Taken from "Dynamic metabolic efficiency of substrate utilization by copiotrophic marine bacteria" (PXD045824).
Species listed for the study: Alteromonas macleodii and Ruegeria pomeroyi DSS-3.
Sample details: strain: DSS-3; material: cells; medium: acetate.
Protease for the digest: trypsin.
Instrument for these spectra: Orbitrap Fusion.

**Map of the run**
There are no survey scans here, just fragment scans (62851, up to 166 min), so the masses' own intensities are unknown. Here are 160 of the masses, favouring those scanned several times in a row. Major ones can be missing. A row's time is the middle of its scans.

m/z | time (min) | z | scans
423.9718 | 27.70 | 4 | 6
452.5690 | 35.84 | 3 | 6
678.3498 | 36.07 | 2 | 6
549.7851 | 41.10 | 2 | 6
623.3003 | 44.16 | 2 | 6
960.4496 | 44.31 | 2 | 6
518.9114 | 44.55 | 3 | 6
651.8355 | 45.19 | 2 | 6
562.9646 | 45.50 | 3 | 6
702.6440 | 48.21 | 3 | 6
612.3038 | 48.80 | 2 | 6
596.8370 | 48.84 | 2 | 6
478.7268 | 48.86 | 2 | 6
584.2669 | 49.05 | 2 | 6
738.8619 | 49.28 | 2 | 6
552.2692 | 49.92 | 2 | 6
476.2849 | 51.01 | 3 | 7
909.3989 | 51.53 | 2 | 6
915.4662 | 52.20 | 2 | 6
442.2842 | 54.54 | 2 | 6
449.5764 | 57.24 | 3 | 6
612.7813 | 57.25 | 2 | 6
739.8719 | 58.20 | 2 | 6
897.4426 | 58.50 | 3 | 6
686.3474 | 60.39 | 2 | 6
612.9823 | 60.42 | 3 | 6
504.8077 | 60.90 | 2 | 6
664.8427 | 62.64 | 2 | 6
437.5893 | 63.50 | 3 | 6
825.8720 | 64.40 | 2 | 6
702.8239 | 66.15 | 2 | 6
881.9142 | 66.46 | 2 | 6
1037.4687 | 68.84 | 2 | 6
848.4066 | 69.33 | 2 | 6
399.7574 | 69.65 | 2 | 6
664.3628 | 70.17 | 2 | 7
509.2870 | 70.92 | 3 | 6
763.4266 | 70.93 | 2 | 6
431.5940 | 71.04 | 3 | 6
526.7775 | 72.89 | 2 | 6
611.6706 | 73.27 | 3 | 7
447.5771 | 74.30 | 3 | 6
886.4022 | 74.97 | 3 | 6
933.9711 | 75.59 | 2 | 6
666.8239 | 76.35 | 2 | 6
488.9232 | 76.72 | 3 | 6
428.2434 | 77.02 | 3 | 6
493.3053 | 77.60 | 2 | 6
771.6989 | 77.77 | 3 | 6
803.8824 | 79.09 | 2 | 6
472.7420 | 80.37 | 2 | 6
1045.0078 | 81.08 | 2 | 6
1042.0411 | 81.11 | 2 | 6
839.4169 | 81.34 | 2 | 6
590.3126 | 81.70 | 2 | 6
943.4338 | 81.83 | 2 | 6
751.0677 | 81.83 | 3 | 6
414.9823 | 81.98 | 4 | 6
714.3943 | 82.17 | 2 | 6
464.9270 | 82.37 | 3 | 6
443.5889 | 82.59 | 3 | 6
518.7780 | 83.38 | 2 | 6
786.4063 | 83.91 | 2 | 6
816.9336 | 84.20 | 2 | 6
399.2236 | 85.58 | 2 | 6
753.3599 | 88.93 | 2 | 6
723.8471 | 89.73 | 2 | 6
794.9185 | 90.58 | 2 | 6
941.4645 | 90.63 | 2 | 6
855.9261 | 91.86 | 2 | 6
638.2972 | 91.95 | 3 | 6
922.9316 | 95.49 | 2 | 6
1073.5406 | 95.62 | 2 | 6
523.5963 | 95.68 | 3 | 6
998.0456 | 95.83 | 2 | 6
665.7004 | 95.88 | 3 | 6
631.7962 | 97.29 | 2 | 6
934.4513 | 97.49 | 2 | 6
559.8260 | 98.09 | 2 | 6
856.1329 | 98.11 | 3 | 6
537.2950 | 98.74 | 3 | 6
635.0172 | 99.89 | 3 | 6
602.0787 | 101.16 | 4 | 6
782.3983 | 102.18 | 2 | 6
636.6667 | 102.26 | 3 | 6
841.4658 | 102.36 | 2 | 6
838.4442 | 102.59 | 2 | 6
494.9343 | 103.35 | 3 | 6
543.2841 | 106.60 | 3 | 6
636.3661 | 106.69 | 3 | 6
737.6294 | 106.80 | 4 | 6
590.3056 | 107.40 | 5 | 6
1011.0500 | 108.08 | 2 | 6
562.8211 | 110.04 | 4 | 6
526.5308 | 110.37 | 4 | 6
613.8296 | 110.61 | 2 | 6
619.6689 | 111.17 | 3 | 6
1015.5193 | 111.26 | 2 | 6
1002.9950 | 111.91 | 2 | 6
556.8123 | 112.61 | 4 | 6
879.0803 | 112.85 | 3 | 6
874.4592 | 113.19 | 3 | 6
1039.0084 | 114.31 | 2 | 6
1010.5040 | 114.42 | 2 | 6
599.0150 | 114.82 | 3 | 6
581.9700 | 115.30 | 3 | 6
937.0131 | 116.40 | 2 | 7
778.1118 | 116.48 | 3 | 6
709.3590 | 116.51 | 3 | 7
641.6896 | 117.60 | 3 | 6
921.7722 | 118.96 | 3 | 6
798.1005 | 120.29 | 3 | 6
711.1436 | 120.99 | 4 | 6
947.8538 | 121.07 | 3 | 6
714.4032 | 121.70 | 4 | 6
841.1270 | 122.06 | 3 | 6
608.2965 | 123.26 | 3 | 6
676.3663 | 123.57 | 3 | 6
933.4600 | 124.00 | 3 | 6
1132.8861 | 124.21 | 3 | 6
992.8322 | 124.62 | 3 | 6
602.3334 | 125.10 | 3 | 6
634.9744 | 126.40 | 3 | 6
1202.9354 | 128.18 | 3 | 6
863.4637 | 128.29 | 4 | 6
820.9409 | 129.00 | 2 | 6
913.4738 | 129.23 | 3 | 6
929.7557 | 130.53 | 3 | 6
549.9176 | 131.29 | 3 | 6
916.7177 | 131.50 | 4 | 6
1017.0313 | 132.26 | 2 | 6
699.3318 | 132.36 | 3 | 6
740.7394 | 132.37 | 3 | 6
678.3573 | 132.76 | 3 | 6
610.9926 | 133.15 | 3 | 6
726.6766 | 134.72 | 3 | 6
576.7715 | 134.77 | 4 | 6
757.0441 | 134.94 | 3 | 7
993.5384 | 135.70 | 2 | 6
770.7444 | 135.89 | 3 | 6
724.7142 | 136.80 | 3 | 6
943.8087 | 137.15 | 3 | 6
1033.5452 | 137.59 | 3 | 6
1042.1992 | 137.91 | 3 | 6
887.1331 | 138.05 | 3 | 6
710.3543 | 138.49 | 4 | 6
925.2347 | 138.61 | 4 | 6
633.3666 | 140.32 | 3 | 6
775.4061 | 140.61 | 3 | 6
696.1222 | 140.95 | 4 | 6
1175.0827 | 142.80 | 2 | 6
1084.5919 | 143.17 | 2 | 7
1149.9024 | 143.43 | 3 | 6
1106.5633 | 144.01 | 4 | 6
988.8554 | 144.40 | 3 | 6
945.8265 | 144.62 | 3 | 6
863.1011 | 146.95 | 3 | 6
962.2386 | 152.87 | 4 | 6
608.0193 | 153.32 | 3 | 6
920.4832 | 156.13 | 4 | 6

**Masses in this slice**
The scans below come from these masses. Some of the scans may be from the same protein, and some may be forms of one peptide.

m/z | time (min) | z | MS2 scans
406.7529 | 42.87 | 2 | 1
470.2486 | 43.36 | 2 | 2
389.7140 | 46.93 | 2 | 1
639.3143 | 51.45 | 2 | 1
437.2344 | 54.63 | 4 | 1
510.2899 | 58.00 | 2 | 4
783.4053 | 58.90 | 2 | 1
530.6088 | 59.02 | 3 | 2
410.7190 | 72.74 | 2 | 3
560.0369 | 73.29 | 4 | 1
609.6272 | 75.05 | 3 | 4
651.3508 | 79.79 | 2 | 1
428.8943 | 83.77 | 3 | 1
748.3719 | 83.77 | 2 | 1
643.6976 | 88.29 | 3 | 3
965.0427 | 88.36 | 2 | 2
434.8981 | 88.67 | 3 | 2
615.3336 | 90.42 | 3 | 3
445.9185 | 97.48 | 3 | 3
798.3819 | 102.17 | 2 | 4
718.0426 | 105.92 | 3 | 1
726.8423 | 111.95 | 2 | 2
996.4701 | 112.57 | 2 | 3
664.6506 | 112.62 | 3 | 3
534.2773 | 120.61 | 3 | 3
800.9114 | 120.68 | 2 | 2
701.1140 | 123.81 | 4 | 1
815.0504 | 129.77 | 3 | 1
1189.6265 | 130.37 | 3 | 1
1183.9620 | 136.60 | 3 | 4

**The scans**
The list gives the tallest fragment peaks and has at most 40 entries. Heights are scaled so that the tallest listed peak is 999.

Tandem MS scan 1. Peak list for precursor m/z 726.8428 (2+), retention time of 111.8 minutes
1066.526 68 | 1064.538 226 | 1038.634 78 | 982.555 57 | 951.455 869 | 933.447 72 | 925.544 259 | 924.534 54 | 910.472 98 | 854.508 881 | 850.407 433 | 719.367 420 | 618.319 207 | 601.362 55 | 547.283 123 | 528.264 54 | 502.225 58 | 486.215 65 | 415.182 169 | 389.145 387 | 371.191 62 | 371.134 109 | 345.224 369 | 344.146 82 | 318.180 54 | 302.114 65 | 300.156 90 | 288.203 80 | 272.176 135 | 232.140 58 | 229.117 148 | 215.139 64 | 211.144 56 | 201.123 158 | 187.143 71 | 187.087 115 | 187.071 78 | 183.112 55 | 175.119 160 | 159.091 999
Fragment ions: y1 +R = 175.119, y2 +G = 232.140, y3 +L = 345.224, y5 +SD = 547.283, y6 +A = 618.319, y7 +T = 719.367, y8 +M = 850.407, y9 +T = 951.455, y10 +L = 1064.538, b3 +SDW = 389.145, b4 +L = 502.225, y9-H2O = 933.447, b3-H2O = 371.134, internal-LT-CO = 187.143, internal-DL-CO = 201.123, internal-LT = 215.139, internal-DL = 229.117, internal-DW = 302.114, Imm-W = 159.091
Peptide call: SDWLTMTASDLGR [almost certain]
Apparently also in the isolation window: ADLDLAPGVALELR (2+), giving b2 = 187.071, y2 = 288.203, b3 = 300.156, b4 = 415.182, b5 = 528.264, y5 = 601.362, y8 = 854.508, y9 = 925.544, y10 = 1038.634

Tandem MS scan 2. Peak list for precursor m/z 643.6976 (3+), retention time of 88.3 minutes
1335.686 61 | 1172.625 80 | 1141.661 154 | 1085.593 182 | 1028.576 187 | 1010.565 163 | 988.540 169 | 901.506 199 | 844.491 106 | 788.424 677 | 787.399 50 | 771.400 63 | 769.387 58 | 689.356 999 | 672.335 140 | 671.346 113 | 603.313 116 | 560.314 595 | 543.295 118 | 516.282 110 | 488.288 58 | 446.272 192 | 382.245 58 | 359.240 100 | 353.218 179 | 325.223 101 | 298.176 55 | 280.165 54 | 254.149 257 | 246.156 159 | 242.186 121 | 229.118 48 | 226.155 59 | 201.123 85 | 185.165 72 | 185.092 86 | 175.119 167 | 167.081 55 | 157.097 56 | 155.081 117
Fragment ions: y1 +R = 175.119, y2 +A = 246.156, y3 +I = 359.240, y4 +S = 446.272, y5 +N = 560.314, y6 +E = 689.356, y7 +V = 788.424, y8 +L = 901.506, y9 +S = 988.540, y10 +P = 1085.593, y10++ = 543.295, y11 +S = 1172.625, y12 +Y = 1335.686, b2 +IK = 242.186, b8 = 844.491, b10 +PS = 1028.576, b11 +L = 1141.661, y6-H2O = 671.346, y6-NH3 = 672.335, y7-NH3 = 771.400, b10-H2O = 1010.565, internal-PG = 155.081, internal-GV = 157.097, internal-SP-H2O = 167.081, internal-SP = 185.092, internal-SL = 201.123, internal-KP = 226.155, internal-VE = 229.118, internal-PGV = 254.149, internal-PSL-H2O = 280.165, internal-PSL = 298.176, internal-PGVV = 353.218, internal-KPGV = 382.245, internal-PGVVY = 516.282, internal-PGVVYS = 603.313
Peptide call: IKPGVVYSPSLVENSIAR [almost certain]

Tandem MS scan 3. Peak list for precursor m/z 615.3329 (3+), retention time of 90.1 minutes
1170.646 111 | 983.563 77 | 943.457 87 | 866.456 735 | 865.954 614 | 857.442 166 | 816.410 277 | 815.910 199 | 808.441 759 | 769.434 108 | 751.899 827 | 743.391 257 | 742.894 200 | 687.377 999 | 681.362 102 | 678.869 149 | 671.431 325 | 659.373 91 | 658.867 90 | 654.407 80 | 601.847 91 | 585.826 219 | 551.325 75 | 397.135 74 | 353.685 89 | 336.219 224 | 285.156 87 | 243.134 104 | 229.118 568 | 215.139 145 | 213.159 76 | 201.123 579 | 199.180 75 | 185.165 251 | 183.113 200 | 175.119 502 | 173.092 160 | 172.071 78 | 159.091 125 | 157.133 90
Fragment ions: y1 +R = 175.119, y5 = 671.431, y5++ = 336.219, y9++ = 551.325, y10++ +T = 601.847, y11++ +N = 658.867, y12++ +G = 687.377, y13++ +E = 751.899, y14++ +I = 808.441, y15++ +D = 865.954, b2 +ID = 229.118, y5-NH3 = 654.407, y6-NH3 = 769.434, y8-NH3 = 983.563, y12-NH3++ = 678.869, y13-H2O++ = 742.894, y13-NH3++ = 743.391, y15-NH3++ = 857.442, a2 = 201.123, internal-GN = 172.071, internal-VI-CO = 185.165, internal-VI = 213.159, internal-TL = 215.139, internal-IE = 243.134, y11++ isotope = 659.373, y15++ isotope = 866.456
Peptide call: IDIEGNTTTLDQVIRR [almost certain]

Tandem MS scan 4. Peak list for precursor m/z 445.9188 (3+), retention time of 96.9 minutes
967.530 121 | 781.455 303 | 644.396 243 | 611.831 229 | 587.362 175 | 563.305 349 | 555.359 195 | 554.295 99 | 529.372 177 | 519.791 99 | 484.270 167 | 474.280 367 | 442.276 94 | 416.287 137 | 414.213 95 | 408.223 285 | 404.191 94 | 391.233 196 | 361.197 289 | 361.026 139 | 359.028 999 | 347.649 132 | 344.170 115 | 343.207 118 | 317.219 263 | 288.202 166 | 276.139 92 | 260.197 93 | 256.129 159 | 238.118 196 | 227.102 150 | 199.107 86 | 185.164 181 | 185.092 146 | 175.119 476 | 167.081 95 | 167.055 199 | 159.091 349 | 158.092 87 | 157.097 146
Fragment ions: y2 +LK = 260.197, y3 +G = 317.219, y4 +V = 416.287, y5 +L = 529.372, y6 +D = 644.396, y7 +H = 781.455, y7++ = 391.233, y8 +W = 967.530, y8++ = 484.270, y9++ +A = 519.791, y10++ +S = 563.305, y11++ +P = 611.831, y11+++ = 408.223, b7++ = 404.191, y10-H2O++ = 554.295, internal-PSA-H2O = 238.118, internal-PSA = 256.129, Imm-W = 159.091
Peptide call: IPSAWHDLVGLK [almost certain]

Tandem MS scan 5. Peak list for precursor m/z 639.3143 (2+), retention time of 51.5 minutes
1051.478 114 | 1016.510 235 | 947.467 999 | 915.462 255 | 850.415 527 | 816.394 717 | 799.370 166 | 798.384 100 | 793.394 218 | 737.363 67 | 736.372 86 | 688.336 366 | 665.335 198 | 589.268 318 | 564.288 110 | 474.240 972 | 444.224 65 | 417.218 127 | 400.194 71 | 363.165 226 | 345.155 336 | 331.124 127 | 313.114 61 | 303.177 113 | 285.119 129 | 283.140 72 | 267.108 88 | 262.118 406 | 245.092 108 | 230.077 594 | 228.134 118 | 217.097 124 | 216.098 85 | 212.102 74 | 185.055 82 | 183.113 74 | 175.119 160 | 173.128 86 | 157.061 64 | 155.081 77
Fragment ions: y1 +R = 175.119, y2 +Q = 303.177, y3 +N = 417.218, y4 +G = 474.240, y5 +D = 589.268, y6 +V = 688.336, y7 +Q = 816.394, y8 +V = 915.462, y9 +T = 1016.510, b2 +FN = 262.118, b3 +T = 363.165, y3-NH3 = 400.194, y7-H2O = 798.384, y7-NH3 = 799.370, b2-NH3 = 245.092, b3-H2O = 345.155, b4-H2O = 444.224, internal-NT = 216.098, internal-VQ = 228.134
Peptide call: FNTVQVDGNQR [almost certain]
Apparently also in the isolation window: DNTPGGATFNGAR (2+), giving b2 = 230.077, b3 = 331.124, y5 = 564.288, y6 = 665.335, y7 = 736.372, y8 = 793.394, y9 = 850.415, y10 = 947.467

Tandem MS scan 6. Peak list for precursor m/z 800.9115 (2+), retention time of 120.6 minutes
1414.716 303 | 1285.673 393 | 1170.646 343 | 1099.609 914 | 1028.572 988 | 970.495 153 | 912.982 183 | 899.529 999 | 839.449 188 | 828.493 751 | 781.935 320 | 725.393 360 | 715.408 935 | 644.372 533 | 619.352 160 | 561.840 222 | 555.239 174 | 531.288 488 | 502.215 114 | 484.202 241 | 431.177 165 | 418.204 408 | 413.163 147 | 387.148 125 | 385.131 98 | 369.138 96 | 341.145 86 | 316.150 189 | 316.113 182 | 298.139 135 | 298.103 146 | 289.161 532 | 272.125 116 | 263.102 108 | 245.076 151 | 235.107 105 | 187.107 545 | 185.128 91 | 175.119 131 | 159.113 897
Fragment ions: y1 +R = 175.119, y3 +GG = 289.161, y4 +E = 418.204, y5 +L = 531.288, y6 +L = 644.372, y7 +A = 715.408, y8 +L = 828.493, y9 +A = 899.529, y10 +E = 1028.572, y11 +A = 1099.609, y12 +A = 1170.646, y13 +D = 1285.673, y14 +E = 1414.716, b2 +SV = 187.107, b3 +E = 316.150, b4 +D = 431.177, b5 +A = 502.215, b3-H2O = 298.139, b4-H2O = 413.163, b5-H2O = 484.202, b6-H2O = 555.239, a2 = 159.113, internal-AL = 185.128, internal-ED = 245.076, internal-AAE = 272.125, internal-EDA-H2O = 298.103, internal-EDA = 316.113, internal-EDAA = 387.148
Peptide call: SVEDAAEALALLEGGR [almost certain]

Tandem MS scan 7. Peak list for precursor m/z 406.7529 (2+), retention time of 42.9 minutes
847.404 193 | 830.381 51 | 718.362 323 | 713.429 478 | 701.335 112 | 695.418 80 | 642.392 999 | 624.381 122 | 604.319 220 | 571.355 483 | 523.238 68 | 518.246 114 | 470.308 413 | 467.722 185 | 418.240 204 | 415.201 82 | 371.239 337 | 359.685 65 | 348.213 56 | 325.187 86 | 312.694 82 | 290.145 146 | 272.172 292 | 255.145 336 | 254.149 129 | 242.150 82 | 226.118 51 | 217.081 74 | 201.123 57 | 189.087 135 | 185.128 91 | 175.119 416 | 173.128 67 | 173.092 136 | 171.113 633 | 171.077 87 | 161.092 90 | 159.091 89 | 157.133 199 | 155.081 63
Fragment ions: y1 +R = 175.119, y2 +P = 272.172, y3 +V = 371.239, y4 +V = 470.308, y5 +T = 571.355, y6 +A = 642.392, y7 +A = 713.429, b2 +VA = 171.113, b3 +A = 242.150, y2-NH3 = 255.145, y6-H2O = 624.381, y6-H2O++ = 312.694, y7-H2O = 695.418, y7-H2O++ = 348.213, b4-H2O = 325.187, internal-AT-H2O = 155.081, internal-AT = 173.092, internal-TV-CO = 173.128, internal-TV = 201.123
Peptide call: VAATVVPR [almost certain]
Apparently also in the isolation window: IATSENWKDR (3+), giving b2 = 185.128, y2 = 290.145, y3 = 418.240, y4 = 604.319, y5 = 718.362, y6 = 847.404

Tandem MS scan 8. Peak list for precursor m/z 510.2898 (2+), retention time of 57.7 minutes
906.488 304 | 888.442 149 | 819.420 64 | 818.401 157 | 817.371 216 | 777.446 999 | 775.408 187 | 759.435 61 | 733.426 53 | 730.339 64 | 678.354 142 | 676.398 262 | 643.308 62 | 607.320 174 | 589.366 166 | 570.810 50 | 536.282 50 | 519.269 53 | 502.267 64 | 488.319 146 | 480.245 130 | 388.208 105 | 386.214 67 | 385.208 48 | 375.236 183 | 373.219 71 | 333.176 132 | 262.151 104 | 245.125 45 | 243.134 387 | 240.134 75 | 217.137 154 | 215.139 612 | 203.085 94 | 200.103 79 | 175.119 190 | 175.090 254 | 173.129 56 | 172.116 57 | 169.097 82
Fragment ions: y1 +R = 175.119, y2 +S = 262.151, y3 +I = 375.236, y4 +I = 488.319, y5 +T = 589.366, y6 +S = 676.398, y7 +T = 777.446, y8 +E = 906.488, b2 +IE = 243.134, y2-NH3 = 245.125, y7-H2O = 759.435, a2 = 215.139
Peptide call: IETSTIISR [almost certain]
Apparently also in the isolation window: MASSYFGEK (2+), giving b2 = 203.085, y3 = 333.176, y4 = 480.245, y5 = 643.308, y6 = 730.339, y7 = 817.371

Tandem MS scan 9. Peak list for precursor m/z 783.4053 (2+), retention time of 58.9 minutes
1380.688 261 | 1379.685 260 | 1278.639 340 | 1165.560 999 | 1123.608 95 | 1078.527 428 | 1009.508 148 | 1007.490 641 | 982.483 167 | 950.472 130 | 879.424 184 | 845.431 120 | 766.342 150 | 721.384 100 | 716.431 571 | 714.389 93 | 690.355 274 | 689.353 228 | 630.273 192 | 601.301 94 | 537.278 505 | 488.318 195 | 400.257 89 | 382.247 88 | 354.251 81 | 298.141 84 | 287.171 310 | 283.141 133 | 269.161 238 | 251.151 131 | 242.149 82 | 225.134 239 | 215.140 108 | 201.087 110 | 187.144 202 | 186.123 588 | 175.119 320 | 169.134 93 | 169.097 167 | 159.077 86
Fragment ions: y1 +R = 175.119, y4 +AYQ = 537.278, y6 +ND = 766.342, y7 +L = 879.424, y8 +A = 950.472, y9 +G = 1007.490, y10 +A = 1078.527, y11 +S = 1165.560, y12 +I = 1278.639, y13 +T = 1379.685, y13++ = 690.355, b2 +GK = 186.123, b3 +T = 287.171, b4 +I = 400.257, b2-NH3 = 169.097, b3-H2O = 269.161, b4-H2O = 382.247, internal-SA = 159.077, internal-TI-CO = 187.144, internal-TI = 215.140, internal-GAL = 242.149, y13 isotope = 1380.688
Peptide call: GKTISAGALNDAYQR as its M+1 isotope [almost certain]

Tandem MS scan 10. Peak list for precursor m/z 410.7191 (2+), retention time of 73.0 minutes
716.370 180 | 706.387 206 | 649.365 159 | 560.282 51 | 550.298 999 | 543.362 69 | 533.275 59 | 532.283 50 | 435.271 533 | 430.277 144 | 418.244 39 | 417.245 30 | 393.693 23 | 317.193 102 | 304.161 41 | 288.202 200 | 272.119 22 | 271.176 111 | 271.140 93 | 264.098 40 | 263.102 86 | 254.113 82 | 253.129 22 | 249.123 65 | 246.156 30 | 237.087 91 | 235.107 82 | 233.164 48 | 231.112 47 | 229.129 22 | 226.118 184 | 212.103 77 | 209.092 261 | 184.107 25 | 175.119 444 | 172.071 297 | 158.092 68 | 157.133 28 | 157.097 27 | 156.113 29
Fragment ions: y1 +R = 175.119, y2 +L = 288.202, y3 +F = 435.271, y4 +D = 550.298, y5 +V = 649.365, y6 +G = 706.387, b2 +NG = 172.071, b3 +V = 271.140, y1-NH3 = 158.092, y2-NH3 = 271.176, y3-NH3 = 418.244, y4-H2O = 532.283, y4-NH3 = 533.275, b3-H2O = 253.129, b3-NH3 = 254.113, internal-GV = 157.097, internal-DF-CO = 235.107, internal-DF = 263.102
Peptide call: NGVDFLR [almost certain]

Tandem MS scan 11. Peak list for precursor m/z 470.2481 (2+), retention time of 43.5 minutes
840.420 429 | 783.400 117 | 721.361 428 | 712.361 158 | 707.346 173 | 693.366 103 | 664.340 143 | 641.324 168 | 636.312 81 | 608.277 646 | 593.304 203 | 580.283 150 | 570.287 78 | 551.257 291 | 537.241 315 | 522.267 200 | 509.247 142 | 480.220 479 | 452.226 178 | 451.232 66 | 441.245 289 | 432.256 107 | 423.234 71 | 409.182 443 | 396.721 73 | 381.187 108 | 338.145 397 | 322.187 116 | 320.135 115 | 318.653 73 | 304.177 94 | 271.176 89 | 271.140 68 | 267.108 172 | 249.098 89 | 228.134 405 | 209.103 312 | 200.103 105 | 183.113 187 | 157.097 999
Fragment ions: y4 = 441.245, y5 +E = 570.287, y6 +A = 641.324, y7 +A = 712.361, y8 +A = 783.400, y9 +G = 840.420, b2 +VG = 157.097, b3 +A = 228.134, b7 = 636.312, b8 +A = 707.346, y4-H2O = 423.234, internal-GAA = 200.103, internal-GAAA = 271.140, internal-AEH-H2O = 320.135, internal-HAL = 322.187, internal-AEH = 338.145, internal-AAEH = 409.182, internal-EHAL = 451.232
Peptide call: VGAAAEHALT [almost certain]

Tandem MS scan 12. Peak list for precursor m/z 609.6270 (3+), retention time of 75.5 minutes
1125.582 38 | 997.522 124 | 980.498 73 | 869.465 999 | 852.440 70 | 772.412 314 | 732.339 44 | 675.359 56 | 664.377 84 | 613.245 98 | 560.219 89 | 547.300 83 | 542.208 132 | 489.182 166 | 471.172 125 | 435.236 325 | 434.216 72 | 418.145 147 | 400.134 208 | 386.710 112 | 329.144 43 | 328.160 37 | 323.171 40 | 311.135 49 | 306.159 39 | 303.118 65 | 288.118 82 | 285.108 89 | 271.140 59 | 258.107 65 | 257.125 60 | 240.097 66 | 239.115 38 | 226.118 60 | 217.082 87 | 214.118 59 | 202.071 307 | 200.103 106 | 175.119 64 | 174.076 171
Fragment ions: nothing assigned
Peptide call: unassigned

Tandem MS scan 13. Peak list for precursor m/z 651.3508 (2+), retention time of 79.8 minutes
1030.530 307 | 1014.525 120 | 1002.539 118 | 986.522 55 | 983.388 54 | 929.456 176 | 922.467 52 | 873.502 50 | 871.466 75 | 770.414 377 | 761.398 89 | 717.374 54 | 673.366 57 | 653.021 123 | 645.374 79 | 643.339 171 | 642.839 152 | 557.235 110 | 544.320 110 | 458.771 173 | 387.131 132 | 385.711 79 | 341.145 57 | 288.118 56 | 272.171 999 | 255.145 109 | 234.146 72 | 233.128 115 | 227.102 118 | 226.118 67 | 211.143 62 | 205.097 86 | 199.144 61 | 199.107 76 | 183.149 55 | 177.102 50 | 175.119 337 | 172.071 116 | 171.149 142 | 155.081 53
Fragment ions: y1 +R = 175.119, y2 +P = 272.171, y7++ = 458.771, b2 +NG = 172.071, b9 = 1030.530, y2-NH3 = 255.145, y8-NH3 = 1014.525, a9 = 1002.539, precursor-NH3++ = 642.839, internal-EP-CO = 199.107, internal-EP = 227.102, precursor-NH3++ isotope = 643.339
Peptide call: NGVDFLRVEPR [highly likely]

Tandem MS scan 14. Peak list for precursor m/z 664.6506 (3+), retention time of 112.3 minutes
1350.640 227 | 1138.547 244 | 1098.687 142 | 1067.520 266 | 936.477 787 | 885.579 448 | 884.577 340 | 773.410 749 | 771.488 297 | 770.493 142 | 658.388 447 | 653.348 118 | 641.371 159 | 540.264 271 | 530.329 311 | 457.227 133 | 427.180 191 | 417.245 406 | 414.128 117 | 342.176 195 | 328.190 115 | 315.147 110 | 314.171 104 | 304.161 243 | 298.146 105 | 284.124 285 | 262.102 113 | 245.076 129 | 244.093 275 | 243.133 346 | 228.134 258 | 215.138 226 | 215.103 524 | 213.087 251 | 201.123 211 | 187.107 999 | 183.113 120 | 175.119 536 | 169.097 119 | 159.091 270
Fragment ions: y1 +R = 175.119, y2 +E = 304.161, y3 +L = 417.245, y4 +I = 530.329, y5 +Q = 658.388, y6 +D = 773.410, y7 +Y = 936.477, y8 +M = 1067.520, y9 +A = 1138.547, y11 +PD = 1350.640, b2 +DV = 215.103, b3 +I = 328.190, b4 +E = 457.227, a2 = 187.107, internal-PD = 213.087, internal-IE-CO = 215.138, internal-IE = 243.133, internal-DQ = 244.093, internal-PDA = 284.124, internal-IEA = 314.171
Peptide call: DVIEANPDAMYDQILER [almost certain]

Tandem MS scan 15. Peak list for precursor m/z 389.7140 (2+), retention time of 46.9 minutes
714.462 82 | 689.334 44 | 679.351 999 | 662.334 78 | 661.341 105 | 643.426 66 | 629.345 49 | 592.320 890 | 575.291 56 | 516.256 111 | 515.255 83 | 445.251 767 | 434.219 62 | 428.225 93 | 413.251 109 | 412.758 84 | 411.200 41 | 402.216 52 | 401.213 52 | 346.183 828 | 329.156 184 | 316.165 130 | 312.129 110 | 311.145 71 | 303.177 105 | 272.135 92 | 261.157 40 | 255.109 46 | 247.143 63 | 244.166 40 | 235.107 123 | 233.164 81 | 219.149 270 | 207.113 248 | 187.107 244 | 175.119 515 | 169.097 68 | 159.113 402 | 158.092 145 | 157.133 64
Fragment ions: y1 +R = 175.119, y3 +GN = 346.183, y4 +V = 445.251, y5 +F = 592.320, y6 +S = 679.351, b2 +VS = 187.107, y1-NH3 = 158.092, y2-NH3 = 272.135, y3-NH3 = 329.156, y4-NH3 = 428.225, y5-NH3 = 575.291, y6-H2O = 661.341, b2-H2O = 169.097, b3-H2O = 316.165, a2 = 159.113, internal-SF-CO = 207.113, internal-FV-CO = 219.149, internal-SF = 235.107, internal-FV = 247.143
Peptide call: VSFVGNR [almost certain]

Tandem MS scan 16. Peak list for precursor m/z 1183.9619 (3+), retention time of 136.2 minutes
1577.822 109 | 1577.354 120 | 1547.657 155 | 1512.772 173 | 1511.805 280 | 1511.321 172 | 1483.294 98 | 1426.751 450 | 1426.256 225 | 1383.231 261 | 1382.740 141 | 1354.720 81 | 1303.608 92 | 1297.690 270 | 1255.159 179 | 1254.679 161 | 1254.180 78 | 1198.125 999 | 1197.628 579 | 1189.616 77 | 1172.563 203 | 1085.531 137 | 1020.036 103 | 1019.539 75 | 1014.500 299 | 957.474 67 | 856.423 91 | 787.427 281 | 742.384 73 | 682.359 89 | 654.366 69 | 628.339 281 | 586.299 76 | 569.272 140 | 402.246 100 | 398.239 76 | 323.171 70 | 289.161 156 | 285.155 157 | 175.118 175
Fragment ions: y1 +R = 175.118, y7 = 787.427, y19++ = 1019.539, y23++ = 1197.628, y24++ +L = 1254.180, y25++ +S = 1297.690, y27++ +GL = 1382.740, y28++ +S = 1426.256, y30++ +GL = 1511.321, b3 +IGN = 285.155, b4 +L = 398.239, b6 +MG = 586.299, b14 = 1354.720, y12-H2O++ = 654.366, b6-NH3 = 569.272, b7-NH3 = 682.359, y19++ isotope = 1020.036, y23++ isotope = 1198.125, y24++ isotope = 1254.679, y27++ isotope = 1383.231, y28++ isotope = 1426.751
Peptide call: IGNLMGLSGLSLPTGTPAC[+57.0215]GLTLLGRPDGEEALLR [highly likely]
Apparently also in the isolation window: WTLNALVSAEEMGITSANIDEMSAGTNNPEINR (3+), giving y2 = 289.161, y3 = 402.246, y5 = 628.339, y6 = 742.384, y7 = 856.423, y8 = 957.474, y9 = 1014.500, y10 = 1085.531, y11 = 1172.563, y12 = 1303.608

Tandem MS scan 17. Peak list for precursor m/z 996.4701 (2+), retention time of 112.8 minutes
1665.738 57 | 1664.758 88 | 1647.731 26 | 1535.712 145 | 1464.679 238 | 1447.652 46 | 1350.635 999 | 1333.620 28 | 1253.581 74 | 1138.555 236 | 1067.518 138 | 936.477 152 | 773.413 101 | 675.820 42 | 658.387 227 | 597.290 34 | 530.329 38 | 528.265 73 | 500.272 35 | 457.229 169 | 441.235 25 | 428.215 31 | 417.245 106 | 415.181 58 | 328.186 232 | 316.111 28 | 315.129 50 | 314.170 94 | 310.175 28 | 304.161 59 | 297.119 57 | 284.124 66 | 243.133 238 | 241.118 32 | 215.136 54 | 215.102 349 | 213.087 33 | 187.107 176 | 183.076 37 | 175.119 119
Same neutral mass as scan 14, in a different charge state and at about the same time. Recurring here: that scan's y3, y4, y5, y6, y7, y8, y9 and y11.
Fragment ions: y1 +R = 175.119, y2 +E = 304.161, y3 +L = 417.245, y4 +I = 530.329, y5 +Q = 658.387, y6 +D = 773.413, y7 +Y = 936.477, y8 +M = 1067.518, y9 +A = 1138.555, y10 +D = 1253.581, y11 +P = 1350.635, y11++ = 675.820, y12 +N = 1464.679, y13 +A = 1535.712, y14 +E = 1664.758, b2 +DV = 215.102, b3 +I = 328.186, b4 +E = 457.229, b5 +A = 528.265, y12-NH3 = 1447.652, y14-NH3 = 1647.731, b3-H2O = 310.175, a2 = 187.107, a5 = 500.272, internal-PD = 213.087, internal-IE = 243.133, internal-PDA = 284.124, internal-EAN-H2O = 297.119, internal-IEA = 314.170, internal-EAN = 315.129, internal-IEAN = 428.215
Peptide call: DVIEANPDAMYDQILER [almost certain]

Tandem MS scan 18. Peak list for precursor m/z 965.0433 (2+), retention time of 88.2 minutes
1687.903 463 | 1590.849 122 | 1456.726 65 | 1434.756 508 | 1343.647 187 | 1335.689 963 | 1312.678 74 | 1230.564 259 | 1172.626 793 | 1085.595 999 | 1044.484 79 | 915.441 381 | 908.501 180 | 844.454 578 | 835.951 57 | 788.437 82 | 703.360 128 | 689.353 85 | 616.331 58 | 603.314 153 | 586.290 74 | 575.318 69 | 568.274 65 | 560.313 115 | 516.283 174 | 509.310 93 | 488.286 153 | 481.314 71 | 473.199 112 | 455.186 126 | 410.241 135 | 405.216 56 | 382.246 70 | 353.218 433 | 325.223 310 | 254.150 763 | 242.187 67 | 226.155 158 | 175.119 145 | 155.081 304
Same neutral mass as scan 2, at another charge and at about the same time. Shared peaks include that scan's b2, y1, y5, y6, y10, y11 and y12.
Fragment ions: y1 +R = 175.119, y5 = 560.313, y6 +E = 689.353, y10 = 1085.595, y11 +S = 1172.626, y12 +Y = 1335.689, y13 +V = 1434.756, y15 +GV = 1590.849, y16 +P = 1687.903, y16++ = 844.454, y17++ +K = 908.501, b2 +IK = 242.187, internal-PG = 155.081, internal-KP = 226.155, internal-PGV = 254.150, internal-PGVV = 353.218, internal-KPGV = 382.246, internal-PGVVY = 516.283, internal-PGVVYS = 603.314
Peptide call: IKPGVVYSPSLVENSIAR [almost certain]
Apparently also in the isolation window: GDQTAIIWEPDSPTEAAK (2+), giving b5 = 473.199, y6 = 616.331, y7 = 703.360, y9 = 915.441, y10 = 1044.484, y11 = 1230.564, y12 = 1343.647, y13 = 1456.726

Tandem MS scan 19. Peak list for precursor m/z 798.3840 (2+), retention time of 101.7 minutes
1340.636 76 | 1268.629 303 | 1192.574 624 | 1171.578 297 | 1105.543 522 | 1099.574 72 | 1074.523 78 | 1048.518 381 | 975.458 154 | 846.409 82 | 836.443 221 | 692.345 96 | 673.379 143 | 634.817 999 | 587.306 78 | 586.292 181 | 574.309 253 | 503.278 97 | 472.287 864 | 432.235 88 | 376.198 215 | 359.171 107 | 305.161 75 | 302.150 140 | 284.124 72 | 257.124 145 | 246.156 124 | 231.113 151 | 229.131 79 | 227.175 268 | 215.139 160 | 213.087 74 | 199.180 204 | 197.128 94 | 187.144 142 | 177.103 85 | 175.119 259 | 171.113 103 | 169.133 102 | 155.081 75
Fragment ions: y1 +R = 175.119, y2 +A = 246.156, y3 +W = 432.235, y4 +A = 503.278, y5 +A = 574.309, y6 +V = 673.379, y7 +Y = 836.443, y9 +PD = 1048.518, y10 +G = 1105.543, y11 +S = 1192.574, b4 = 257.124, y2-NH3 = 229.131
Peptide call: AGAGFSGPDYVAAWAR [almost certain]
Apparently also in the isolation window: LLTPPVEQMDPLSR (2+), giving b2 = 227.175, y4 = 472.287, y7 = 846.409, y8 = 975.458, y9 = 1074.523, y10 = 1171.578, y11 = 1268.629

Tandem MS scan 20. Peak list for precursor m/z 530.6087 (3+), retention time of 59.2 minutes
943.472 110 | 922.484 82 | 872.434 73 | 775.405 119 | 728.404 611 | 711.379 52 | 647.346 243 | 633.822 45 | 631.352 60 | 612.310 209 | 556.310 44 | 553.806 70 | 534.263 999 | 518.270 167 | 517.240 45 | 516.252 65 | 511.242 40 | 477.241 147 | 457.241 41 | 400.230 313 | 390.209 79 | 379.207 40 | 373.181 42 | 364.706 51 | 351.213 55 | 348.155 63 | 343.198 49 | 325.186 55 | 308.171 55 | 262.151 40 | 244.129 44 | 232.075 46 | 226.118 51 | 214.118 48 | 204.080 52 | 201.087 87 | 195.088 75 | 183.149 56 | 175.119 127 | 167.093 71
Fragment ions: y1 +R = 175.119, y2 +S = 262.151, y3 +Q = 390.209, y4 +S = 477.241, y5 +G = 534.263, y6 +I = 647.346, y8 +GA = 775.405, b3 +VKD = 343.198, b8 = 872.434, b9 +A = 943.472, y3-NH3 = 373.181, y5-H2O = 516.252, y5-NH3 = 517.240, b3-H2O = 325.186
Peptide call: VKDETLEGAIGSQSR [almost certain]
Apparently also in the isolation window: DKVNVNGGAC[+57.0215]ALGHPIGASGAR (4+), giving b2 = 244.129, b4 = 457.241, y6 = 518.270, b5 = 556.310, y7 = 631.352, y8 = 728.404, y10 = 922.484

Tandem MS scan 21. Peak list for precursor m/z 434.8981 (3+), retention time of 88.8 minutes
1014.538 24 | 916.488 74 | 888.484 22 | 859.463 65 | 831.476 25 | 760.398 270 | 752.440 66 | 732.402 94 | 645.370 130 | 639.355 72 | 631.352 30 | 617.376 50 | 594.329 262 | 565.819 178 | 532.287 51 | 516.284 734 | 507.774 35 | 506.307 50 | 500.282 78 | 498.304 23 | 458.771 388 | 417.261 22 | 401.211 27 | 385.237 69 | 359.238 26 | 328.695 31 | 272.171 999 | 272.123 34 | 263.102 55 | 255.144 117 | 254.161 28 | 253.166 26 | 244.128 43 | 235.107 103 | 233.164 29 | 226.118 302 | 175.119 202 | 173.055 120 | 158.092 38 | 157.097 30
Relative to scan 13, this peptide measures about 0.99 Da heavier. The peaks in common include scan 13's y1, y2 and y7++. Moved by the same mass: that scan's b2 to 173.055.
Fragment ions: y1 +R = 175.119, y2 +P = 272.171, y3 +E = 401.211, y4 +V = 500.282, y5++ +R = 328.695, y6++ +L = 385.237, y7++ +F = 458.771, y8++ +D = 516.284, y9++ +V = 565.819, y10++ +G = 594.329, b2 +N[+0.9840]G = 173.055, b3 +V = 272.123, y1-NH3 = 158.092, y2-H2O = 254.161, y2-NH3 = 255.144, y5-NH3 = 639.355, y6-NH3 = 752.440, y8-NH3 = 1014.538, y8-NH3++ = 507.774, a3 = 244.128, internal-GV = 157.097, internal-DF-CO = 235.107, internal-DF = 263.102, internal-FLR = 417.261, internal-LRVE = 498.304, internal-DFLR = 532.287
Peptide call: N[+0.9840]GVDFLRVEPR [almost certain]

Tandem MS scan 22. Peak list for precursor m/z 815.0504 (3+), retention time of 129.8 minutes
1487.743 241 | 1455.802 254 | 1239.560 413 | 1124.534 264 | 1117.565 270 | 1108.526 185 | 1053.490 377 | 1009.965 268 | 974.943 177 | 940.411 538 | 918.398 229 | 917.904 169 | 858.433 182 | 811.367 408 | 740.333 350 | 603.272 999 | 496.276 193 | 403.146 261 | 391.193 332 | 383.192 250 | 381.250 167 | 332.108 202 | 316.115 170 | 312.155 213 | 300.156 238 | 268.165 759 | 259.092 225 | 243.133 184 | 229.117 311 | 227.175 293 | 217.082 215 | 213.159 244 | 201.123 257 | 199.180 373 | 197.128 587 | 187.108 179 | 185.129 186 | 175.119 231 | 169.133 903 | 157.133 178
Fragment ions: y1 +R = 175.119, y3 +SE = 391.193, y5 +PD = 603.272, y6 +H = 740.333, y7 +A = 811.367, y8 +E = 940.411, y9 +I = 1053.490, y10 +A = 1124.534, y11 +D = 1239.560, y16++ = 917.904, y18++ +AL = 1009.965, b2 +ID = 229.117, b5 +PVA = 496.276, a2 = 201.123, internal-AL-CO = 157.133, internal-PV-CO = 169.133, internal-AL = 185.129, internal-PV = 197.128, internal-TD = 217.082, internal-IE = 243.133, internal-PVA = 268.165, internal-LDA = 300.156, internal-DPV = 312.155, internal-DSE = 332.108, internal-PVAL = 381.250, internal-DPVA = 383.192, y16++ isotope = 918.398
Peptide call: IDPVALTDCYLDAIEAHPDSER [almost certain]

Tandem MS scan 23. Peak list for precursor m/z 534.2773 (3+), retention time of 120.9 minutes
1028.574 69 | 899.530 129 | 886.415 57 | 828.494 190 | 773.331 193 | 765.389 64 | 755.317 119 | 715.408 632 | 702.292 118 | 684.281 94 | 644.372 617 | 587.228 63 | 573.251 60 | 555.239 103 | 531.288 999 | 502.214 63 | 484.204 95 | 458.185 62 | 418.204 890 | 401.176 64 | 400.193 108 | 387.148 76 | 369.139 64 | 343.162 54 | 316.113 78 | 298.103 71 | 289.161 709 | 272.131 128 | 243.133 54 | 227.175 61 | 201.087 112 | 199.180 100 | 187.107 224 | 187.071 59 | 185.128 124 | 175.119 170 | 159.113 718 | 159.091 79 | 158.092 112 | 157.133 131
The same neutral mass as scan 6, in a different charge state and at about the same time. Shared peaks include scan 6's y3, y4, y5, y6, y7, y8, y9 and y10.
Fragment ions: y1 +R = 175.119, y3 +GG = 289.161, y4 +E = 418.204, y5 +L = 531.288, y6 +L = 644.372, y7 +A = 715.408, y8 +L = 828.494, y9 +A = 899.530, y10 +E = 1028.574, b2 +SV = 187.107, b5 +EDA = 502.214, b6 +A = 573.251, b7 +E = 702.292, b8 +A = 773.331, b9 +L = 886.415, y1-NH3 = 158.092, y3-NH3 = 272.131, y4-H2O = 400.193, y4-NH3 = 401.176, b5-H2O = 484.204, b6-H2O = 555.239, b7-H2O = 684.281, b8-H2O = 755.317, a2 = 159.113, internal-AL-CO = 157.133, internal-AL = 185.128, internal-DA = 187.071, internal-LL-CO = 199.180, internal-AE = 201.087, internal-LL = 227.175, internal-LE = 243.133, internal-EDA-H2O = 298.103, internal-EDA = 316.113, internal-AAEA = 343.162, internal-EDAA = 387.148
Peptide call: SVEDAAEALALLEGGR [almost certain]

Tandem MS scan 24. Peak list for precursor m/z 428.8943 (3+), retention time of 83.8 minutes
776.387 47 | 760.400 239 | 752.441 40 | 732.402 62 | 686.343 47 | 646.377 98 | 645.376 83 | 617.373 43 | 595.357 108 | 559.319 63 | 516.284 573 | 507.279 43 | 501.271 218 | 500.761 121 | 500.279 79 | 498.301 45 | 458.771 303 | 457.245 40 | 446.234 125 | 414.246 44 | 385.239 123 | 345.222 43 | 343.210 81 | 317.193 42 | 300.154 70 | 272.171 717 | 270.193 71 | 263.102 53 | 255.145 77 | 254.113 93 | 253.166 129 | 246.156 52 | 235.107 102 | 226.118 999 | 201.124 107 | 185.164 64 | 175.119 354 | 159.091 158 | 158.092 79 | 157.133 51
Against scan 13, this peptide measures about 17.03 Da lighter. Recurring here: that scan's y1, y2 and y7++.
Fragment ions: y1 +R = 175.119, y2 +P = 272.171, y4 +VE = 500.279, y6++ +LR = 385.239, y7++ +F = 458.771, y8++ +D = 516.284, b3 +N[-17.0265]GV = 254.113, y1-NH3 = 158.092, y2-NH3 = 255.145, y6-NH3 = 752.441, y8-H2O++ = 507.279, a3 = 226.118, internal-DF-CO = 235.107, internal-DF = 263.102, internal-LR = 270.193, internal-LRVE = 498.301
Peptide call: N[-17.0265]GVDFLRVEPR [more likely than not]

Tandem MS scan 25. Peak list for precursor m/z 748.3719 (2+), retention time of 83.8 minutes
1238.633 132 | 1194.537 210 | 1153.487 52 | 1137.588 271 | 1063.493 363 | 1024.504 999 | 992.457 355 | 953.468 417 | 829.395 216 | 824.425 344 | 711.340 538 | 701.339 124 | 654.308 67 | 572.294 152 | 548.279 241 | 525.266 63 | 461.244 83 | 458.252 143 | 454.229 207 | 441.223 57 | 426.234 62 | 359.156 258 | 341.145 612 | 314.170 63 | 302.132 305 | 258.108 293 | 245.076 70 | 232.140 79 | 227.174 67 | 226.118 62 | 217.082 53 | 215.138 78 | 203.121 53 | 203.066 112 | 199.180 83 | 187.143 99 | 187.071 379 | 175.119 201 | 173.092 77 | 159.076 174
Fragment ions: y1 +R = 175.119, y2 +G = 232.140, y4 +TQ = 461.244, y5 +S = 548.279, y6 +Y = 711.340, y7 +I = 824.425, y8 +E = 953.468, y9 +A = 1024.504, y10 +I = 1137.588, y11 +T = 1238.633, b2 +DA = 187.071, b3 +A = 258.108, b4 +T = 359.156, b4-H2O = 341.145, b5-H2O = 454.229, b6-H2O = 525.266, b7-H2O = 654.308, a2 = 159.076, internal-AT = 173.092, internal-TI-CO = 187.143, internal-TI = 215.138, internal-IAE = 314.170
Peptide call: DAATIAEIYSTQGR [almost certain]

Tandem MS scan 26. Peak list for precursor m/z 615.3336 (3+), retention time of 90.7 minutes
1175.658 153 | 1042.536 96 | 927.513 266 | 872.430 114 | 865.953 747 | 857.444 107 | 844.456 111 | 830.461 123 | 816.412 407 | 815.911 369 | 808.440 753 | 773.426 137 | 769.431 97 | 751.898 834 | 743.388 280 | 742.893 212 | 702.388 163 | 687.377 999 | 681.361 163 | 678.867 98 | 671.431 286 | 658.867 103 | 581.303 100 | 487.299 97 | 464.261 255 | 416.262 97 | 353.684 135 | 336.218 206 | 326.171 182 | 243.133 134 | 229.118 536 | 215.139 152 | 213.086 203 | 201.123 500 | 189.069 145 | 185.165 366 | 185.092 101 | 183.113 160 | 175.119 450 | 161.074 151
Same precursor as scan 3. The peaks in common include scan 3's y1, y5, y5++, y11++, y12++, y13++, y14++ and y15++.
Fragment ions: y1 +R = 175.119, y5 = 671.431, y5++ = 336.218, y11++ = 658.867, y12++ +G = 687.377, y13++ +E = 751.898, y14++ +I = 808.440, y15++ +D = 865.953, b2 +ID = 229.118, y6-NH3 = 769.431, y12-NH3++ = 678.867, y13-H2O++ = 742.893, y13-NH3++ = 743.388, y15-NH3++ = 857.444, a2 = 201.123, internal-TL = 215.139, internal-IE = 243.133
Peptide call: IDIEGNTTTLDQVIRR [highly likely]

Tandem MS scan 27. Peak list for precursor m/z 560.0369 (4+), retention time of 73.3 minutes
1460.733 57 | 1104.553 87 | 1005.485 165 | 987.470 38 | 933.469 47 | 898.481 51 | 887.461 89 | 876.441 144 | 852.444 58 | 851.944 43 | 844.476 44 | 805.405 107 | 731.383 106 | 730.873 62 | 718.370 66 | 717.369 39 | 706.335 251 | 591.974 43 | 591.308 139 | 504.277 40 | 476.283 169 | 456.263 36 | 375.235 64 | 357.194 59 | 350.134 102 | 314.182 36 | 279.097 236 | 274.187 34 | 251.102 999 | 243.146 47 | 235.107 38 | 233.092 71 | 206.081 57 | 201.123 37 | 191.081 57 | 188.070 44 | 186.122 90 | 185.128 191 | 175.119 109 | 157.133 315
Fragment ions: nothing assigned
Peptide call: none found
Several fragments fit a peptide of similar m/z: DYALAGGKPMKVEAVDDTTVR (4+), giving y1 = 175.119, y2 = 274.187, b2 = 279.097, b3 = 350.134, y3 = 375.235, y4 = 476.283, y5 = 591.308, y6 = 706.335, y7 = 805.405, y8 = 876.441, y9 = 1005.485, y10 = 1104.553, y13 = 1460.733

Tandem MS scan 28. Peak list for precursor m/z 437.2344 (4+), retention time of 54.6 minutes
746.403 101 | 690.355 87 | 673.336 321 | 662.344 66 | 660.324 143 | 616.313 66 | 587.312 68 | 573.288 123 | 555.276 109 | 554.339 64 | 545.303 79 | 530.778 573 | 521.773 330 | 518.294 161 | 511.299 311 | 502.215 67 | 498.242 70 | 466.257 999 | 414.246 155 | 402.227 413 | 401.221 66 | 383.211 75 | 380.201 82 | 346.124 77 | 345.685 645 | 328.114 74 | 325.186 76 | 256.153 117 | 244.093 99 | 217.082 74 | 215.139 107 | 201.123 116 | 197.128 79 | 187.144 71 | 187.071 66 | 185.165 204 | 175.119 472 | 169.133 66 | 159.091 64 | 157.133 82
Fragment ions: y1 +R = 175.119, y6++ = 345.685, y7++ +I = 402.227, y9++ +GA = 466.257, y10++ +E = 530.778, b5 = 573.288, y3-NH3 = 401.221, y5-NH3 = 616.313, y6-NH3 = 673.336, y10-H2O++ = 521.773, b3-H2O = 325.186, b5-H2O = 555.276, internal-EG = 187.071, internal-TL-CO = 187.144, internal-TL-H2O = 197.128, internal-TL = 215.139, internal-DET-H2O = 328.114, internal-DET = 346.124
Peptide call: VKDETLEGAIGSQSRR [highly likely]

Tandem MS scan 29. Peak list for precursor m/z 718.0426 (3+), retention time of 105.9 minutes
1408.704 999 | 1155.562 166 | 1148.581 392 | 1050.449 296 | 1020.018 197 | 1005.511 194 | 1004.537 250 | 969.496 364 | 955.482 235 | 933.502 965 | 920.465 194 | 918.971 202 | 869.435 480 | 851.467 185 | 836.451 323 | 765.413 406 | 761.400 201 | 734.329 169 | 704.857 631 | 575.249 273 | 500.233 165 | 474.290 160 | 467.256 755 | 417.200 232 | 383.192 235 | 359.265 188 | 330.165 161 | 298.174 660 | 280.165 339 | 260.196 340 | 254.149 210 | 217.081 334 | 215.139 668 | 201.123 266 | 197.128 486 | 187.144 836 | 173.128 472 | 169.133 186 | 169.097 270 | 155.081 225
Fragment ions: y2 +LK = 260.196, y3 +V = 359.265, y4 +D = 474.290, y6 +YQ = 765.413, y7 +A = 836.451, y8 +P = 933.502, y8++ = 467.256, y9 +A = 1004.537, y10 +E[+21.9819] = 1155.562, y13 +PGV = 1408.704, y13++ = 704.857, y14++ +I = 761.400, y16++ +SE = 869.435, y17++ +V = 918.971, y18++ +T = 969.496, y19++ +T = 1020.018, b2 +IT = 215.139, b11 = 1148.581, b2-H2O = 197.128, b3-H2O = 298.174, a2 = 187.144, internal-PG = 155.081, internal-AP = 169.097, internal-TV-CO = 173.128, internal-TV = 201.123, internal-SE = 217.081, internal-PGV = 254.149, internal-SEI = 330.165, internal-TVSE = 417.200, internal-PAYQD = 575.249
Peptide call: ITTVSEIPGVEAPAYQDVLK, carrying a sodium ion in place of a proton (+21.982 Da) at an undetermined site [highly likely]

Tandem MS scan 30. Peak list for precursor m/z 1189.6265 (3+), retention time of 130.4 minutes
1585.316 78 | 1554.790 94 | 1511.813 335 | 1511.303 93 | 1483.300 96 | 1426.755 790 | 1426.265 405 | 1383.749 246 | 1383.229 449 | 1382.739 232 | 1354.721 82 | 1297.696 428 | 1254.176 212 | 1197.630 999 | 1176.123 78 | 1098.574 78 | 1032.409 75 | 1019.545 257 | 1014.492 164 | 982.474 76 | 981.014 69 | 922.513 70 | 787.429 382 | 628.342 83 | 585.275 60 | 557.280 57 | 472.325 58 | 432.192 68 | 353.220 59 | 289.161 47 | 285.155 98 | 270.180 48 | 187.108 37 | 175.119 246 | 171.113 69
Fragment ions: y1 +R = 175.119, y4 +ALL = 472.325, y7 +GEE = 787.429, y19++ = 1019.545, y21++ +GT = 1098.574, y23++ +PT = 1197.630, y24++ +L = 1254.176, y25++ +S = 1297.696, y27++ +GL = 1382.739, y28++ +S = 1426.265, y30++ +GL = 1511.303, b2 +IG = 171.113, b3 +N = 285.155, y9-NH3 = 982.474, b6-NH3 = 585.275, internal-GNLM[+15.9949] = 432.192, y27++ isotope = 1383.229, y28++ isotope = 1426.755, y30++ isotope = 1511.813
Peptide call: IGNLM[+15.9949]GLSGLSLPTGTPAC[+57.0215]GLTLLGRPDGEEALLR as its M+1 isotope [highly likely]

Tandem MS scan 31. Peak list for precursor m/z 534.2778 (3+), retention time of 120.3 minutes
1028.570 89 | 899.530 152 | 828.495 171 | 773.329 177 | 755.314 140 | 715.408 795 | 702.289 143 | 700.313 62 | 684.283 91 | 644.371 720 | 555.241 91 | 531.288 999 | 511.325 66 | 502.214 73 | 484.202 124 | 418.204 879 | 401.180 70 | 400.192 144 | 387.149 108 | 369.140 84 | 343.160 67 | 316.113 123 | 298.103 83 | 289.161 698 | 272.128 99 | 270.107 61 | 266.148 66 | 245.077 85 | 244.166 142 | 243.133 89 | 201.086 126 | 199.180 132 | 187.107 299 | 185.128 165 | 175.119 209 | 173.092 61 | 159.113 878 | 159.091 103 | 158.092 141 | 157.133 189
The same precursor as scan 23. Recurring here: that scan's y3, y4, y5, y6, y7, y8, y9 and y10.
Fragment ions: y1 +R = 175.119, y3 +GG = 289.161, y4 +E = 418.204, y5 +L = 531.288, y5++ = 266.148, y6 +L = 644.371, y7 +A = 715.408, y8 +L = 828.495, y9 +A = 899.530, y10 +E = 1028.570, b2 +SV = 187.107, b5 +EDA = 502.214, b7 +AE = 702.289, b8 +A = 773.329, y1-NH3 = 158.092, y4-H2O = 400.192, y4-NH3 = 401.180, b5-H2O = 484.202, b6-H2O = 555.241, b7-H2O = 684.283, b8-H2O = 755.314, a2 = 159.113, internal-AL-CO = 157.133, internal-AE-CO = 173.092, internal-AL = 185.128, internal-AE = 201.086, internal-LE = 243.133, internal-ED = 245.077, internal-EDA-H2O = 298.103, internal-EDA = 316.113, internal-AAEA = 343.160, internal-EDAA = 387.149
Peptide call: SVEDAAEALALLEGGR [almost certain]

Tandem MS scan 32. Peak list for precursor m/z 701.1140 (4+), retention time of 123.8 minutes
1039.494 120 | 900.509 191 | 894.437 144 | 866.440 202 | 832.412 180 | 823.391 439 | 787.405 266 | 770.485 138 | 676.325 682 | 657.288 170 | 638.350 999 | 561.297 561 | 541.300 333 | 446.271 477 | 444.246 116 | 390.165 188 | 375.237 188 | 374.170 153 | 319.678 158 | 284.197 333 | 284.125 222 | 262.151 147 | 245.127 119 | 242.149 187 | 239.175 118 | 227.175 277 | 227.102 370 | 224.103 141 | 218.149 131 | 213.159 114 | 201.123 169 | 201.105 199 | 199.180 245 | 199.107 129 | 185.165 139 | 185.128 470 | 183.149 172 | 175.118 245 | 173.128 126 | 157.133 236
Fragment ions: y1 +R = 175.118, y2 +S = 262.151, y3 +L = 375.237, y4 +A = 446.271, y5 +D = 561.297, y6 +D = 676.325, y7 +F = 823.391, y8 +A = 894.437, b2 +LA = 185.128, b3 +V = 284.197, y2-NH3 = 245.127, a2 = 157.133, internal-TV-CO = 173.128, internal-VL-CO = 185.165, internal-EP-CO = 199.107, internal-TV = 201.123, internal-VL = 213.159, internal-EP = 227.102, internal-LQ = 242.149, internal-EPG = 284.125
Peptide call: LAVLQTVALDDLREEPGSAFDDALSR [highly likely]
Apparently also in the isolation window: ILLSEPYEVPEFPADMTPMPPPEAK (4+), giving y2 = 218.149, b2 = 227.175, y4 = 444.246, y5 = 541.300, y6 = 638.350, y8 = 866.440

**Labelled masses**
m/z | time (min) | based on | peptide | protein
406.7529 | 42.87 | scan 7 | VAATVVPR | bamA
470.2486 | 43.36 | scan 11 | VGAAAEHALT | Amidase family protein (Q5LMZ4)
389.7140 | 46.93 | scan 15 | VSFVGNR | bamA
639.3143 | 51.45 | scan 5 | FNTVQVDGNQR | bamA
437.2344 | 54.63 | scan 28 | VKDETLEGAIGSQSRR | bamA
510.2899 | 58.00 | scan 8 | IETSTIISR | bamA
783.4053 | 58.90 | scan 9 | GKTISAGALNDAYQR as its M+1 isotope | bamA
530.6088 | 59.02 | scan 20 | VKDETLEGAIGSQSR | bamA
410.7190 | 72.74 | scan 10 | NGVDFLR | bamA
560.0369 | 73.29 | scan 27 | no label | -
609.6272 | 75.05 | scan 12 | no label | -
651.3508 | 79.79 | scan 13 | NGVDFLRVEPR | bamA
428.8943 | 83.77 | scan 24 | N[-17.0265]GVDFLRVEPR (uncertain) | bamA, if the peptide is right
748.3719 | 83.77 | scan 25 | DAATIAEIYSTQGR | bamA
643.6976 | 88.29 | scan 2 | IKPGVVYSPSLVENSIAR | bamA
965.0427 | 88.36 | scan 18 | IKPGVVYSPSLVENSIAR | bamA
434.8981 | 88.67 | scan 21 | N[+0.9840]GVDFLRVEPR | bamA
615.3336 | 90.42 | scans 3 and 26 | IDIEGNTTTLDQVIRR | bamA
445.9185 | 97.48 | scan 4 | IPSAWHDLVGLK | Amidase family protein (Q5LMZ4)
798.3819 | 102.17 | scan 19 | AGAGFSGPDYVAAWAR | Amidase family protein (Q5LMZ4)
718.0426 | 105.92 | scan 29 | ITTVSEIPGVEAPAYQDVLK, carrying a sodium ion in place of a proton (+21.982 Da) at an undetermined site | bamA
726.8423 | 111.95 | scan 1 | SDWLTMTASDLGR | Amidase family protein (Q5LMZ4)
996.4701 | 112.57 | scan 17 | DVIEANPDAMYDQILER | Amidase family protein (Q5LMZ4)
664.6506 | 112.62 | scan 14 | DVIEANPDAMYDQILER | Amidase family protein (Q5LMZ4)
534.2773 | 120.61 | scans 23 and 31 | SVEDAAEALALLEGGR | Amidase family protein (Q5LMZ4)
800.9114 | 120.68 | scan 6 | SVEDAAEALALLEGGR | Amidase family protein (Q5LMZ4)
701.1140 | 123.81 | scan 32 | LAVLQTVALDDLREEPGSAFDDALSR | Amidase family protein (Q5LMZ4)
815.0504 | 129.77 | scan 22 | IDPVALTDCYLDAIEAHPDSER | Amidase family protein (Q5LMZ4)
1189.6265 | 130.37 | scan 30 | IGNLM[+15.9949]GLSGLSLPTGTPAC[+57.0215]GLTLLGRPDGEEALLR as its M+1 isotope | Amidase family protein (Q5LMZ4)
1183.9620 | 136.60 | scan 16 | IGNLMGLSGLSLPTGTPAC[+57.0215]GLTLLGRPDGEEALLR | Amidase family protein (Q5LMZ4)

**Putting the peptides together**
- Scans 1, 4, 6, 11, 14, 16, 17, 19, 22, 23, 30, 31 and 32: 9 peptides of Amidase family protein (SPO3418, Q5LMZ4). These scans cover residues 2-14, 21-42, 182-193, 220-235, 249-274, 311-327, 330-345 and 398-442 of its 442 residues.
- Scans 2, 3, 5, 7, 8, 9, 10, 13, 15, 18, 20, 21, 25, 26, 28 and 29: 13 peptides of Outer membrane protein assembly factor BamA (bamA, Q5LSU6). These scans cover residues 50-69, 75-89, 129-144, 154-175, 201-207, 292-329, 337-347 and 374-389 of its 787 residues. Scan 24 may belong here too.